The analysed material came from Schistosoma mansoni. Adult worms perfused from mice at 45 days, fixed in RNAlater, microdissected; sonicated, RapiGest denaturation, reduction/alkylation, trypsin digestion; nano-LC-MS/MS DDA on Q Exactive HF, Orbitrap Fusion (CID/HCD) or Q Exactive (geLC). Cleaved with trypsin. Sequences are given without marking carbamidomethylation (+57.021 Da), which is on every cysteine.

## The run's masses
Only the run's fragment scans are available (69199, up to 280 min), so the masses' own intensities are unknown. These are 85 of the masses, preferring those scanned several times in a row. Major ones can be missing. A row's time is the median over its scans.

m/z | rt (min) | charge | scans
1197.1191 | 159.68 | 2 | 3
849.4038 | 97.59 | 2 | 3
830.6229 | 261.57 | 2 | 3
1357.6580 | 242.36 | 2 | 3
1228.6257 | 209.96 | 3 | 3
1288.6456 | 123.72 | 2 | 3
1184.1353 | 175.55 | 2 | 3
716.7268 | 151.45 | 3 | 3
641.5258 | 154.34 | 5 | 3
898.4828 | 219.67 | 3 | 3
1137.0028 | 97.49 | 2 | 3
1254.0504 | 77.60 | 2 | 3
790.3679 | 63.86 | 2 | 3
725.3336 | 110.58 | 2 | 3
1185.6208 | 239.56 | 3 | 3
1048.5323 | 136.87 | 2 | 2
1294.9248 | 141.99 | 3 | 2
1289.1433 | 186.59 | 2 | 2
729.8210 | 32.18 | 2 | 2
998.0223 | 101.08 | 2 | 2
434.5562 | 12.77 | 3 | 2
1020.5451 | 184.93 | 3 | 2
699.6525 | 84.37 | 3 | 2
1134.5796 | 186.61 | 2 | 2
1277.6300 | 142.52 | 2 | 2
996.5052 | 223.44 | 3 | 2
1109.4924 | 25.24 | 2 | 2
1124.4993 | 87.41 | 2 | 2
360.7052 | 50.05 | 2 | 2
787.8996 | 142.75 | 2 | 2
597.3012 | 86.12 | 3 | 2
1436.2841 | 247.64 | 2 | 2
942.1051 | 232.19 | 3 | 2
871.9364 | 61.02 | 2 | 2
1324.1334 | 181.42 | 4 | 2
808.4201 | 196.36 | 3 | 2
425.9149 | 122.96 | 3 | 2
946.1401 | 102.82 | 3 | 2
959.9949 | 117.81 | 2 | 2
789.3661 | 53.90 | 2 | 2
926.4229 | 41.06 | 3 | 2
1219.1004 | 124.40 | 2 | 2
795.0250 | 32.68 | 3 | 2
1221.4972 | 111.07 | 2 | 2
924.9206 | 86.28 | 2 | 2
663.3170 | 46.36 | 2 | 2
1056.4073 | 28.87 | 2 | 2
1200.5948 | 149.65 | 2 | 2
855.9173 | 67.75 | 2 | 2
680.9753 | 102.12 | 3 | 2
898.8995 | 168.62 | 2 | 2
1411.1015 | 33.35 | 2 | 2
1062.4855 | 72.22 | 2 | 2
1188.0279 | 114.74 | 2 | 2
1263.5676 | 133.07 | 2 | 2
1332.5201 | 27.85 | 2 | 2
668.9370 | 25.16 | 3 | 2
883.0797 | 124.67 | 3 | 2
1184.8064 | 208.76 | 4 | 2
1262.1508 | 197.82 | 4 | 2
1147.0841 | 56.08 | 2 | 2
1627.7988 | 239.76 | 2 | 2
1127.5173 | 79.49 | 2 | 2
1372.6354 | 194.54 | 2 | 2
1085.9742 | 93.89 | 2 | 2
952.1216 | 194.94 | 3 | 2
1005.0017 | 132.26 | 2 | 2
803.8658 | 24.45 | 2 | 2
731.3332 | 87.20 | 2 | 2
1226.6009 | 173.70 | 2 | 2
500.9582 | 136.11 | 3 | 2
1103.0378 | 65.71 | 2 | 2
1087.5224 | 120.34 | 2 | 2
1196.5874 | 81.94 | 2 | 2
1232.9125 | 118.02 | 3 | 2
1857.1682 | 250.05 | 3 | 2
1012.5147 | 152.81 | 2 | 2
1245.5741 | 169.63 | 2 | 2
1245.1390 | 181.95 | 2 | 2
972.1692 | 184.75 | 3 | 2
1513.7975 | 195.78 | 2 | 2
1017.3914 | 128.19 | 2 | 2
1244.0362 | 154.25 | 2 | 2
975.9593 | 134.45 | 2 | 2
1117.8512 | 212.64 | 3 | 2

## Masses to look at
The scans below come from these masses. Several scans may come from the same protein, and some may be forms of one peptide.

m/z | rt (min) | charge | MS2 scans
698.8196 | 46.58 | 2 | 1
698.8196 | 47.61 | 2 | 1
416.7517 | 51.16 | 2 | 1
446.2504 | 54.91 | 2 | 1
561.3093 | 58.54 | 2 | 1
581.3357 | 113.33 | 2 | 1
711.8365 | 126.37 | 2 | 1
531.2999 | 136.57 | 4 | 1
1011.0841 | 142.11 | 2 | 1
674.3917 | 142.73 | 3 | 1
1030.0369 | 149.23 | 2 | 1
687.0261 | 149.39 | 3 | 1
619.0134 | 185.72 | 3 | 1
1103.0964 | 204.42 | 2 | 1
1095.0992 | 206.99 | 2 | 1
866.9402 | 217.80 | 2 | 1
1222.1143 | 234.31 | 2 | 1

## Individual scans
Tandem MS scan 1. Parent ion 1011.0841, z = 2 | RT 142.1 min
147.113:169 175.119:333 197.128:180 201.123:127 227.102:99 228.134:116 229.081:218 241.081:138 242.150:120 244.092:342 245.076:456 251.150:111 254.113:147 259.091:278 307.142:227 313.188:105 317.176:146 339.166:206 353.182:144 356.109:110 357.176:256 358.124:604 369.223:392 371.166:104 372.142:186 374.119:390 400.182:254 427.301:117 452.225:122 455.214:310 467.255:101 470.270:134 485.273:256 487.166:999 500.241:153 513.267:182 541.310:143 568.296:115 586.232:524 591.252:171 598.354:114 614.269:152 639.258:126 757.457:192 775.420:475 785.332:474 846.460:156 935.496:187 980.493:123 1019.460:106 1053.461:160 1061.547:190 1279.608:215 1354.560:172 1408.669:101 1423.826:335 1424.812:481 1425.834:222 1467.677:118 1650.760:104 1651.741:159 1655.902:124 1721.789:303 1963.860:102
Ranked matches:
1. IKNEIPELDIVGQQLAIK - uncertain, 60%
Source protein: IST1 homolog (G4M074), if the peptide is right
Fragment ions: 147.113 = y1 +K; 757.457 = y7; 1423.826 = y13; 485.273 = b4; 598.354 = b5 +I

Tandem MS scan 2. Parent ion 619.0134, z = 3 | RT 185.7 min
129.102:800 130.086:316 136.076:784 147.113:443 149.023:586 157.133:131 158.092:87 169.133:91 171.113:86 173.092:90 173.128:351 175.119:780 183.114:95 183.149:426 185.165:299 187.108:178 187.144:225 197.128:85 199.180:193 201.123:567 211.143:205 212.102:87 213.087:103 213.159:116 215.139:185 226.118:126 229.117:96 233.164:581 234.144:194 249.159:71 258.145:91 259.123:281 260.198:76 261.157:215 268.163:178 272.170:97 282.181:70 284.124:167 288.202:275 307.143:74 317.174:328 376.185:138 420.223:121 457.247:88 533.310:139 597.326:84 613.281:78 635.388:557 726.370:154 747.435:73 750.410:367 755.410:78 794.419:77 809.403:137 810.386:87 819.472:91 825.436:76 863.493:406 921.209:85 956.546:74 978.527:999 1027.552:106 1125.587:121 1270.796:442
Ranked matches:
1. LPDASLETPIATILWSK - secure, 99%
Source protein: IST1 homolog (G4M074)
Fragment ions: 147.113 = y1 +K; 234.144 = y2 +S; 420.223 = y3 +W; 533.310 = y4 +L; 747.435 = y6 +TI; 211.143 = b2 +LP; 597.326 = b6; 726.370 = b7 +E; 129.102 = y1-H2O; 130.086 = y1-NH3; 809.403 = b8-H2O; 183.149 = a2

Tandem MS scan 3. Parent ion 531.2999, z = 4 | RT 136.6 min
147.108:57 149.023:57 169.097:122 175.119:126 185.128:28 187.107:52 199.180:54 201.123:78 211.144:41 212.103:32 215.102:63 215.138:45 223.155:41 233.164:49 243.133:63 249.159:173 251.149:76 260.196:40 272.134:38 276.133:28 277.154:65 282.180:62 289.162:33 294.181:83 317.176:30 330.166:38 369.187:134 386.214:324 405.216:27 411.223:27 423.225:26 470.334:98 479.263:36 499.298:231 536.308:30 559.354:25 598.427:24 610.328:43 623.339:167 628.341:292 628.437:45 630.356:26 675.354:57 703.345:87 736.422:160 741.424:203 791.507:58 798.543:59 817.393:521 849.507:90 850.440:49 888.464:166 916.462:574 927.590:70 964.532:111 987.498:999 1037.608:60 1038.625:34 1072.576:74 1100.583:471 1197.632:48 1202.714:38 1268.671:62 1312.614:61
Ranked matches:
1. HLIDSHNVAIPAILEIPNR - secure, 99%
Source protein: V-type proton ATPase subunit F (G4VCC0)
Fragment ions: 175.119 = y1 +R; 289.162 = y2 +N; 386.214 = y3 +P; 499.298 = y4 +I; 628.341 = y5 +E; 741.424 = y6 +L; 251.149 = b2 +HL; 479.263 = b4 +ID; 703.345 = b6 +SH; 817.393 = b7 +N; 916.462 = b8 +V; 987.498 = b9 +A; 1100.583 = b10 +I; 1197.632 = b11 +P; 1268.671 = b12 +A; 272.134 = y2-NH3; 369.187 = y3-NH3; 610.328 = y5-H2O; 223.155 = a2; 675.354 = a6; 888.464 = a8; 169.097 = PA internal; 185.128 = AI internal; 211.144 = IP internal; 212.103 = PN internal; 215.138 = LE-CO internal; 243.133 = LE internal; 282.180 = AIP internal

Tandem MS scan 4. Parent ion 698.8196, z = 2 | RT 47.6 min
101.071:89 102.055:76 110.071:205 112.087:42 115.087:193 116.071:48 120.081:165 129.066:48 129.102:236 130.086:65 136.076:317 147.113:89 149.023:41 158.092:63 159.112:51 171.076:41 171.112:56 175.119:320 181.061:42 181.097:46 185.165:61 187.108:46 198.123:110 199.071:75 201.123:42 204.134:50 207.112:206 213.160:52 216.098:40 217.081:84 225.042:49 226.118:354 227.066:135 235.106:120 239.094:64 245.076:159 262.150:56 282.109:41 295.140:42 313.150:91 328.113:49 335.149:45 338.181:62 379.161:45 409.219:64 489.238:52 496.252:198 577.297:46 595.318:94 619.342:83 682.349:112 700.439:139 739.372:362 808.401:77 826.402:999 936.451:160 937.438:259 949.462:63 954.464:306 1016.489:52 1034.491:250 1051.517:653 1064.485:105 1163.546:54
Ranked matches:
1. EDTPQSGSVSFSR - secure, 99%
Source protein: Trimeric intracellular cation channel type B (A0A3Q0KD79)
Fragment ions: 175.119 = y1 +R; 262.150 = y2 +S; 409.219 = y3 +F; 496.252 = y4 +S; 595.318 = y5 +V; 682.349 = y6 +S; 739.372 = y7 +G; 826.402 = y8 +S; 954.464 = y9 +Q; 1051.517 = y10 +P; 245.076 = b2 +ED; 158.092 = y1-NH3; 808.401 = y8-H2O; 936.451 = y9-H2O; 937.438 = y9-NH3; 1034.491 = y10-NH3; 227.066 = b2-H2O; 328.113 = b3-H2O; 102.055 = a1; 217.081 = a2; 159.112 = SV-CO internal; 187.108 = SV internal; 198.123 = PQ-CO internal; 207.112 = SF-CO internal; 216.098 = QS internal; 226.118 = PQ internal; 235.106 = SF internal; 295.140 = PQS-H2O internal; 313.150 = PQS internal; 101.071 = immonium Q; 112.087 = immonium R-NH3; 120.081 = immonium F

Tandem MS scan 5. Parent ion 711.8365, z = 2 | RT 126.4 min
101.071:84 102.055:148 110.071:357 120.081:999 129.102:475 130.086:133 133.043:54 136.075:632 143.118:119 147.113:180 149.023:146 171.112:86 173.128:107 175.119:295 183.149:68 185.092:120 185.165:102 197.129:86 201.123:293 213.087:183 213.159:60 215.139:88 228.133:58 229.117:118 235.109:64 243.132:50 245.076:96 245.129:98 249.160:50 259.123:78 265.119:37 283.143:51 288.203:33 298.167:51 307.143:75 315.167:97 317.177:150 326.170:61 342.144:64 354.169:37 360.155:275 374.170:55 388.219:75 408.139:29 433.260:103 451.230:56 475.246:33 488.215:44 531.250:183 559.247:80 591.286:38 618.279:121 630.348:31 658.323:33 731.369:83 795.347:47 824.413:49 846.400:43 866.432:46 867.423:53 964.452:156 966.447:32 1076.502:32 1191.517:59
Ranked matches:
1. DPFVPFENAVCK - secure, 99%
Source protein: Trimeric intracellular cation channel type B (A0A3Q0KD79)
Fragment ions: 147.113 = y1 +K; 307.143 = y2 +C; 591.286 = y5 +NAV; 964.452 = y8 +PFE; 213.087 = b2 +DP; 360.155 = b3 +F; 129.102 = y1-H2O; 130.086 = y1-NH3; 342.144 = b3-H2O; 185.092 = a2; 374.170 = PFE internal; 488.215 = PFEN internal; 559.247 = PFENA internal; 102.055 = immonium E; 120.081 = immonium F; 133.043 = immonium C(cam)

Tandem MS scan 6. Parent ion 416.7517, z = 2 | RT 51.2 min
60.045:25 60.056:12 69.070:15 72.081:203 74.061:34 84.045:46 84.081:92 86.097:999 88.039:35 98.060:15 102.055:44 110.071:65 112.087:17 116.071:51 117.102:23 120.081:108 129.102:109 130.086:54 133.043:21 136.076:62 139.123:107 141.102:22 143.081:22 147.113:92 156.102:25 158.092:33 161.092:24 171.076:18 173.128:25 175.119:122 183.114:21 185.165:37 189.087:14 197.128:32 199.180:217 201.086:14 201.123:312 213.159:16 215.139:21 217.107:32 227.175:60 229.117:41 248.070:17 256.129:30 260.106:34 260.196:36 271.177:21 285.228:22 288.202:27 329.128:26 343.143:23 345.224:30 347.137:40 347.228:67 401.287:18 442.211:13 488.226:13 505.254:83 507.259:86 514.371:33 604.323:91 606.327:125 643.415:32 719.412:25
Ranked matches:
1. LLVCSLK - secure, 99%
Source protein: Trimeric intracellular cation channel type B (A0A3Q0KD79)
Fragment ions: 147.113 = y1 +K; 260.196 = y2 +L; 347.228 = y3 +S; 507.259 = y4 +C; 606.327 = y5 +V; 719.412 = y6 +L; 227.175 = b2 +LL; 129.102 = y1-H2O; 130.086 = y1-NH3; 199.180 = a2; 173.128 = SL-CO internal; 183.114 = SL-H2O internal; 185.165 = LV-CO internal; 201.123 = SL internal; 213.159 = LV internal; 248.070 = CS internal; 260.106 = VC internal; 329.128 = VCS-H2O internal; 347.137 = VCS internal; 60.045 = immonium S; 72.081 = immonium V; 84.081 = immonium K-NH3; 86.097 = immonium L/I; 133.043 = immonium C(cam)

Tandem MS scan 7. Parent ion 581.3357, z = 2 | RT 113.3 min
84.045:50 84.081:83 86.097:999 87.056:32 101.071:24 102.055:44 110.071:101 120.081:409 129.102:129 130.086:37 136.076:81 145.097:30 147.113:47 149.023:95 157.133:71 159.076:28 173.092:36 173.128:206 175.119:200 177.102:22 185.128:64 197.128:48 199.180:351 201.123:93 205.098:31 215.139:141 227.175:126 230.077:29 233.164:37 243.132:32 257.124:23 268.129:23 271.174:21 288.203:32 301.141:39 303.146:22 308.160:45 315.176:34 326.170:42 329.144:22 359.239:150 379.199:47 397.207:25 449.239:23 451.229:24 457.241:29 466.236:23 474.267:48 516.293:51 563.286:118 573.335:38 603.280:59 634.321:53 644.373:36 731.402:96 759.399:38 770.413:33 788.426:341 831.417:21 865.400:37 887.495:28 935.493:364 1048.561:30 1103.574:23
Ranked matches:
1. LLFGGTVDAIR - secure, 99%
Source protein: Trimeric intracellular cation channel type B (A0A3Q0KD79)
Fragment ions: 175.119 = y1 +R; 288.203 = y2 +I; 359.239 = y3 +A; 474.267 = y4 +D; 573.335 = y5 +V; 731.402 = y7 +GT; 788.426 = y8 +G; 935.493 = y9 +F; 227.175 = b2 +LL; 271.174 = y2-NH3; 457.241 = y4-NH3; 770.413 = y8-H2O; 199.180 = a2; 157.133 = AI-CO internal; 159.076 = GT internal; 173.128 = TV-CO internal; 177.102 = FG-CO internal; 185.128 = AI internal; 201.123 = TV internal; 205.098 = FG internal; 86.097 = immonium L/I; 120.081 = immonium F

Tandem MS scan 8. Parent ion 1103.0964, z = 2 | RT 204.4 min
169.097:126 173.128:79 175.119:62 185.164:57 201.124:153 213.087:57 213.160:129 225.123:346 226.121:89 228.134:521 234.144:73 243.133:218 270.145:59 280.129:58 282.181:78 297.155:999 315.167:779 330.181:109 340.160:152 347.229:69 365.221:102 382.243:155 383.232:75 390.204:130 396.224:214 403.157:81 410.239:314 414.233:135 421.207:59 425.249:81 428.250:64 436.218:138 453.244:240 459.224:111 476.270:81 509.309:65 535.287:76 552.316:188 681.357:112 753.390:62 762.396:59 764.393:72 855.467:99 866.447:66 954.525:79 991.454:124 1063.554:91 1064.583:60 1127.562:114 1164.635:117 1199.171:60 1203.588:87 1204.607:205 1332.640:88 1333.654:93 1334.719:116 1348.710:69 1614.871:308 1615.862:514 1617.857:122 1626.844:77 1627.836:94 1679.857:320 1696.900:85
Ranked matches:
1. LNSIVPGANLVEM(ox)YLVEISK - probable, 90%
Source protein: IST1 homolog (G4M074)
Fragment ions: 234.144 = y2 +SK; 347.229 = y3 +I; 476.270 = y4 +E; 1127.562 = y9; 228.134 = b2 +LN; 315.167 = b3 +S; 428.250 = b4 +I; 1614.871 = y15-CH4SO; 297.155 = b3-H2O; 410.239 = b4-H2O; 509.309 = b5-H2O; 340.160 = PGAN internal; 414.233 = NSIV internal; 453.244 = PGANL internal; 552.316 = PGANLV internal; 1615.862 = y15-CH4SO isotope

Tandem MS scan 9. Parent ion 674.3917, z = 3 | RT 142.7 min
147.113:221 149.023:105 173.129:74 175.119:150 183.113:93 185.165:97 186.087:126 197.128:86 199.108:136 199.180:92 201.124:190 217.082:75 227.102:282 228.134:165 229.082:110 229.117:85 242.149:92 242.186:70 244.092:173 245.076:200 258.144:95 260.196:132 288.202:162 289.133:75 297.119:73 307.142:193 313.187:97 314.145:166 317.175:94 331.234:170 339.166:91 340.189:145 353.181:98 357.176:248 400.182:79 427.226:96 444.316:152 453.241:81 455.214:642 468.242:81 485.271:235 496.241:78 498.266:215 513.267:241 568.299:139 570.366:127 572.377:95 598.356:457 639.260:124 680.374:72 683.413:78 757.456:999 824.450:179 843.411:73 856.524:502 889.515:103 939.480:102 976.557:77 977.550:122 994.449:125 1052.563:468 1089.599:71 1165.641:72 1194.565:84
Ranked matches:
1. IKNEIPELDIVGQQLAIK - secure, 99%
Source protein: IST1 homolog (G4M074)
Fragment ions: 147.113 = y1 +K; 260.196 = y2 +I; 331.234 = y3 +A; 444.316 = y4 +L; 572.377 = y5 +Q; 757.456 = y7 +GQ; 856.524 = y8 +V; 242.186 = b2 +IK; 485.271 = b4 +NE; 598.356 = b5 +I; 824.450 = b7 +PE; 1052.563 = b9 +LD; 1165.641 = b10 +I; 683.413 = y6-NH3; 468.242 = b4-NH3; 313.187 = QLA internal; 314.145 = GQQ internal; 339.166 = NEI-H2O internal; 357.176 = NEI internal; 427.226 = GQQL internal; 455.214 = PELD internal; 568.299 = PELDI internal

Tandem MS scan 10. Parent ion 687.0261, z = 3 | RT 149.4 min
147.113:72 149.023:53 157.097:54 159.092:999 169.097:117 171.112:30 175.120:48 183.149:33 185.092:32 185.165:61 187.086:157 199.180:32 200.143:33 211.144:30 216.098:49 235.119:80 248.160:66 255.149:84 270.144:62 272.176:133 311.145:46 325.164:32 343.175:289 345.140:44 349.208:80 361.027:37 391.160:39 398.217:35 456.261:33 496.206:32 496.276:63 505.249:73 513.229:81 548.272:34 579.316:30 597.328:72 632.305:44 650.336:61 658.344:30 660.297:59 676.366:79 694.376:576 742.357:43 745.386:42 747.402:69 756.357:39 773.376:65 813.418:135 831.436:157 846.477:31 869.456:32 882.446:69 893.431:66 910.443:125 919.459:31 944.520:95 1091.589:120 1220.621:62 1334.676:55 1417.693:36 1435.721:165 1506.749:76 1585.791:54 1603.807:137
Ranked matches:
1. GVWLPATNEFLHPTFTTK - secure, 99%
Source protein: Trimeric intracellular cation channel type B (A0A3Q0KD79)
Fragment ions: 147.113 = y1 +K; 248.160 = y2 +T; 349.208 = y3 +T; 496.276 = y4 +F; 597.328 = y5 +T; 694.376 = y6 +P; 831.436 = y7 +H; 944.520 = y8 +L; 1091.589 = y9 +F; 1220.621 = y10 +E; 1334.676 = y11 +N; 1435.721 = y12 +T; 1506.749 = y13 +A; 1603.807 = y14 +P; 157.097 = b2 +GV; 343.175 = b3 +W; 456.261 = b4 +L; 579.316 = y5-H2O; 676.366 = y6-H2O; 813.418 = y7-H2O; 1585.791 = y14-H2O; 325.164 = b3-H2O; 169.097 = PA internal; 183.149 = LP-CO internal; 211.144 = LP internal; 216.098 = TN internal; 235.119 = HP internal; 270.144 = PAT internal; 345.140 = TNE internal; 391.160 = NEF internal; 398.217 = FLH internal; 513.229 = PATNE internal; 548.272 = PTFTT internal; 660.297 = PATNEF internal; 159.092 = immonium W

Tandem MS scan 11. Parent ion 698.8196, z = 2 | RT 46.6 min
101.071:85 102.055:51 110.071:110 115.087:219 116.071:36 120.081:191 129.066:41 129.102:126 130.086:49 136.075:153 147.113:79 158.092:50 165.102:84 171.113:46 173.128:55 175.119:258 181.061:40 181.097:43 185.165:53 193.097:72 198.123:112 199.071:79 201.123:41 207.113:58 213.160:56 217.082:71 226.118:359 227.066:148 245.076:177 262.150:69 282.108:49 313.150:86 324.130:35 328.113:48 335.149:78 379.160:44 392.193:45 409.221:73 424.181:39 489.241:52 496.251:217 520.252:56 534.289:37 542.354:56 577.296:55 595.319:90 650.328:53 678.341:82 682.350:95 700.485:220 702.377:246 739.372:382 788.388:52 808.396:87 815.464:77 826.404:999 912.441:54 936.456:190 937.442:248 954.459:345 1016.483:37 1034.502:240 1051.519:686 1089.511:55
The same precursor as scan 4. Recurring here: scan 4's y3, y4, y5, y6, y7, y8, y9 and y10.
Ranked matches:
1. EDTPQSGSVSFSR - secure, 99%
Source protein: Trimeric intracellular cation channel type B (A0A3Q0KD79)
Fragment ions: 175.119 = y1 +R; 262.150 = y2 +S; 409.221 = y3 +F; 496.251 = y4 +S; 595.319 = y5 +V; 682.350 = y6 +S; 739.372 = y7 +G; 826.404 = y8 +S; 954.459 = y9 +Q; 1051.519 = y10 +P; 245.076 = b2 +ED; 158.092 = y1-NH3; 392.193 = y3-NH3; 808.396 = y8-H2O; 936.456 = y9-H2O; 937.442 = y9-NH3; 227.066 = b2-H2O; 328.113 = b3-H2O; 102.055 = a1; 217.082 = a2; 198.123 = PQ-CO internal; 226.118 = PQ internal; 313.150 = PQS internal; 101.071 = immonium Q; 120.081 = immonium F

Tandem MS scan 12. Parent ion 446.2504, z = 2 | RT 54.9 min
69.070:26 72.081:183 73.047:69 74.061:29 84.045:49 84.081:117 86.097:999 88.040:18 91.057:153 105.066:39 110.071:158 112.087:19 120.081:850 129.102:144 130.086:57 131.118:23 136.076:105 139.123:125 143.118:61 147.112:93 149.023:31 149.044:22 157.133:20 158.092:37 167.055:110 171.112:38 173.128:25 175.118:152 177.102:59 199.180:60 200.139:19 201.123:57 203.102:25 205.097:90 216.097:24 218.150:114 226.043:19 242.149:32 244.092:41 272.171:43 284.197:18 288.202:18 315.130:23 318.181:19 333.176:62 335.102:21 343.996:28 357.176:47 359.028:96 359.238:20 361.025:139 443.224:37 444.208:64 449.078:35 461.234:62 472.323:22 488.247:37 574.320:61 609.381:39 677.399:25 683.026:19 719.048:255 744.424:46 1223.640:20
Ranked matches:
1. FGLIQDAK - secure, 99%
Source protein: IST1 homolog (G4M074)
Fragment ions: 147.112 = y1 +K; 218.150 = y2 +A; 333.176 = y3 +D; 461.234 = y4 +Q; 574.320 = y5 +I; 744.424 = y7 +GL; 205.097 = b2 +FG; 318.181 = b3 +L; 129.102 = y1-H2O; 130.086 = y1-NH3; 200.139 = y2-H2O; 201.123 = y2-NH3; 443.224 = y4-H2O; 444.208 = y4-NH3; 177.102 = a2; 143.118 = GL-CO internal; 171.112 = GL internal; 216.097 = QD-CO internal; 242.149 = IQ internal; 244.092 = QD internal; 284.197 = GLI internal; 315.130 = QDA internal; 357.176 = IQD internal; 84.045 = immonium Q-NH3; 84.081 = immonium K-NH3; 86.097 = immonium L/I; 88.040 = immonium D; 120.081 = immonium F

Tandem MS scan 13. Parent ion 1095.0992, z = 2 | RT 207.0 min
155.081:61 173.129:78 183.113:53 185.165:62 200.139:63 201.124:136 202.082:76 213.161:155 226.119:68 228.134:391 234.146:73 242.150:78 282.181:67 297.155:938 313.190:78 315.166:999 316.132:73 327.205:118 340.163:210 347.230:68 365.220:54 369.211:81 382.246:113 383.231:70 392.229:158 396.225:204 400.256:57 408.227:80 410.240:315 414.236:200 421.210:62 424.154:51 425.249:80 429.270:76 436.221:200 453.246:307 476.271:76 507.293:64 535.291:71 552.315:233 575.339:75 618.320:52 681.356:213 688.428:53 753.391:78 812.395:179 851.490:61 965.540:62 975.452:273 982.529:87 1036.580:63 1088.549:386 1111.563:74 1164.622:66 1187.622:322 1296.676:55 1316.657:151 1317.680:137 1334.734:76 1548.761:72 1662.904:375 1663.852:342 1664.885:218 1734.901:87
Compared with scan 8, the neutral mass is about 15.99 Da lighter. Recurring here: that scan's b2, b3, y2, y3 and y4. Moved by the same mass: that scan's y9 to 1111.563.
Ranked matches:
1. LNSIVPGANLVEMYLVEISK - secure, 98%
Source protein: IST1 homolog (G4M074)
Fragment ions: 234.146 = y2 +SK; 347.230 = y3 +I; 476.271 = y4 +E; 575.339 = y5 +V; 688.428 = y6 +L; 851.490 = y7 +Y; 982.529 = y8 +M; 1111.563 = y9 +E; 1662.904 = y15; 228.134 = b2 +LN; 315.166 = b3 +S; 297.155 = b3-H2O; 410.240 = b4-H2O; 200.139 = a2; 226.119 = PGA internal; 327.205 = NLV internal; 340.163 = PGAN internal; 414.236 = NSIV internal; 424.154 = EMY internal; 453.246 = PGANL internal; 552.315 = PGANLV internal

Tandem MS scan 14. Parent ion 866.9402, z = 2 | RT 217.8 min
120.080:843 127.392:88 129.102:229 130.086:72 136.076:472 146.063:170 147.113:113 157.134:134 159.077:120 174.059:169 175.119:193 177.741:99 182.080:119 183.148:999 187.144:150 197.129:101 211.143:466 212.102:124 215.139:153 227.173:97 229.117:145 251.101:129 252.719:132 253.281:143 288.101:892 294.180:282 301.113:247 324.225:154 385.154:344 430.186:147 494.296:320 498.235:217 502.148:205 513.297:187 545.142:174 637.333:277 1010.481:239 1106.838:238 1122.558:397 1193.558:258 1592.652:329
Ranked matches:
1. (ac)-MNPIIIDDVADSLFK - secure, 99%
Source protein: Trimeric intracellular cation channel type B (A0A3Q0KD79)
Fragment ions: 147.113 = y1 +K; 294.180 = y2 +F; 494.296 = y4 +SL; 1122.558 = y10; 174.059 = b1 +(ac)-M; 288.101 = b2 +N; 385.154 = b3 +P; 498.235 = b4 +I; 129.102 = y1-H2O; 130.086 = y1-NH3; 146.063 = a1; 324.225 = PII internal; 120.080 = immonium F

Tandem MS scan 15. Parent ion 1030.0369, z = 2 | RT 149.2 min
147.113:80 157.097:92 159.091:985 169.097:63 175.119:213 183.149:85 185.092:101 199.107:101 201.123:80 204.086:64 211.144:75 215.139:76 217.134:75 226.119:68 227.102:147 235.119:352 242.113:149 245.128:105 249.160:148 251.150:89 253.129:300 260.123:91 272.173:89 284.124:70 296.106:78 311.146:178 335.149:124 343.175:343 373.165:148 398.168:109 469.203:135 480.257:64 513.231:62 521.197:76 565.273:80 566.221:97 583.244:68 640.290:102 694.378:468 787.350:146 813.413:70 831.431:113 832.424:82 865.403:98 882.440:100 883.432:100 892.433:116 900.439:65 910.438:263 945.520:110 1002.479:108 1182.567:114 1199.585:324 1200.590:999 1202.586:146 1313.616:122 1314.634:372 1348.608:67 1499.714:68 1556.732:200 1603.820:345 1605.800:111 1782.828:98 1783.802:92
Same neutral mass as scan 10, in a different charge state and at about the same time. Shared peaks include that scan's b2, b3, y1, y6, y7 and y14.
Ranked matches:
1. GVWLPATNEFLHPTFTTK - probable, 90%
Source protein: Trimeric intracellular cation channel type B (A0A3Q0KD79)
Fragment ions: 147.113 = y1 +K; 694.378 = y6; 831.431 = y7 +H; 1603.820 = y14; 157.097 = b2 +GV; 343.175 = b3 +W; 813.413 = y7-H2O; 513.231 = PATNE internal; 159.091 = immonium W

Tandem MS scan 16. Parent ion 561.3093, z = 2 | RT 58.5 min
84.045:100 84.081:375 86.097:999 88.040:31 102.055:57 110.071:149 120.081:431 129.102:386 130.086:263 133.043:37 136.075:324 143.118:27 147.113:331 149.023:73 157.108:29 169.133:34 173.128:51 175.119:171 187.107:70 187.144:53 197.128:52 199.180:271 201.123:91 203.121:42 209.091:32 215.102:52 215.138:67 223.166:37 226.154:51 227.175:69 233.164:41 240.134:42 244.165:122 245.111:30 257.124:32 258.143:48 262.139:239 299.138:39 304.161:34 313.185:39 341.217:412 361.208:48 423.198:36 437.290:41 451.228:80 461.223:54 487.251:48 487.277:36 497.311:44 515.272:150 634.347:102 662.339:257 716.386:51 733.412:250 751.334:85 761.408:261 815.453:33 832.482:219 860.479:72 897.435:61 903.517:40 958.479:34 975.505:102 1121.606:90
Ranked matches:
1. RPNFFVVDK - secure, 99%
Source protein: V-type proton ATPase subunit F (G4VCC0)
Fragment ions: 147.113 = y1 +K; 262.139 = y2 +D; 361.208 = y3 +V; 515.272 = b4; 662.339 = b5 +F; 761.408 = b6 +V; 860.479 = b7 +V; 975.505 = b8 +D; 129.102 = y1-H2O; 130.086 = y1-NH3; 245.111 = y2-NH3; 958.479 = b8-NH3; 487.277 = a4; 634.347 = a5; 733.412 = a6; 832.482 = a7; 1121.606 = precursor; 84.081 = immonium K-NH3; 88.040 = immonium D; 120.081 = immonium F

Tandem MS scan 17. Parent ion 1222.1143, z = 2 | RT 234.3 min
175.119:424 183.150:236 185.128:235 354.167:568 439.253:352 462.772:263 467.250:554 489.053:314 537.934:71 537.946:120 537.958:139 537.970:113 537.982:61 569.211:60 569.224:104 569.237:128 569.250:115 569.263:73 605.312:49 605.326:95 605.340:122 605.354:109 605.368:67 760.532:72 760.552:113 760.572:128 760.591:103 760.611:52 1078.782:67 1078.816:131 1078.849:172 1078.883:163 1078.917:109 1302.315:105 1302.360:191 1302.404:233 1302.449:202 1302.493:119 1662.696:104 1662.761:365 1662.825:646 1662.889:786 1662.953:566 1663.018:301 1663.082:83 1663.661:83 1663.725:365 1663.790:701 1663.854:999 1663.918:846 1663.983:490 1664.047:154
Ranked matches: not identified

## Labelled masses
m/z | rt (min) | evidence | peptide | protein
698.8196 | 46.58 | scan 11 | EDTPQSGSVSFSR | Trimeric intracellular cation channel type B (A0A3Q0KD79)
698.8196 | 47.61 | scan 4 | EDTPQSGSVSFSR | Trimeric intracellular cation channel type B (A0A3Q0KD79)
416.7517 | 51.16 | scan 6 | LLVCSLK | Trimeric intracellular cation channel type B (A0A3Q0KD79)
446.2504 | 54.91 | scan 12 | FGLIQDAK | IST1 homolog (G4M074)
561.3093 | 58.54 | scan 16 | RPNFFVVDK | V-type proton ATPase subunit F (G4VCC0)
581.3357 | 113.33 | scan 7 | LLFGGTVDAIR | Trimeric intracellular cation channel type B (A0A3Q0KD79)
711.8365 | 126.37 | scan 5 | DPFVPFENAVCK | Trimeric intracellular cation channel type B (A0A3Q0KD79)
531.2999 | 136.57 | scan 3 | HLIDSHNVAIPAILEIPNR | V-type proton ATPase subunit F (G4VCC0)
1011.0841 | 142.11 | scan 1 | IKNEIPELDIVGQQLAIK (uncertain) | IST1 homolog (G4M074), if the peptide is right
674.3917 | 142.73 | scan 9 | IKNEIPELDIVGQQLAIK | IST1 homolog (G4M074)
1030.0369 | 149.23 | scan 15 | GVWLPATNEFLHPTFTTK | Trimeric intracellular cation channel type B (A0A3Q0KD79)
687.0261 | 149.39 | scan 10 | GVWLPATNEFLHPTFTTK | Trimeric intracellular cation channel type B (A0A3Q0KD79)
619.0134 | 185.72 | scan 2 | LPDASLETPIATILWSK | IST1 homolog (G4M074)
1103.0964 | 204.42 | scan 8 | LNSIVPGANLVEM(ox)YLVEISK | IST1 homolog (G4M074)
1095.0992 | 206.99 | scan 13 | LNSIVPGANLVEMYLVEISK | IST1 homolog (G4M074)
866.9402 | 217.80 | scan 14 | (ac)-MNPIIIDDVADSLFK | Trimeric intracellular cation channel type B (A0A3Q0KD79)
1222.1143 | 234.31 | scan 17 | unknown | -

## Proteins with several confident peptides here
- Scans 2, 8, 9, 12 and 13: 4 peptides of IST1 homolog (G4M074). These scans cover residues 83-107, 110-127 and 151-170 of its 337 residues. Scan 1 may belong here too.
- Scans 3 and 16: 2 peptides of V-type proton ATPase subunit F (G4VCC0). These scans cover residues 36-44 and 79-97 of its 122 residues.
- Scans 4, 5, 6, 7, 10, 11, 14 and 15: 6 peptides of Trimeric intracellular cation channel type B (A0A3Q0KD79). These scans cover residues 1-15, 36-48, 116-122, 171-188 and 234-256 of its 339 residues.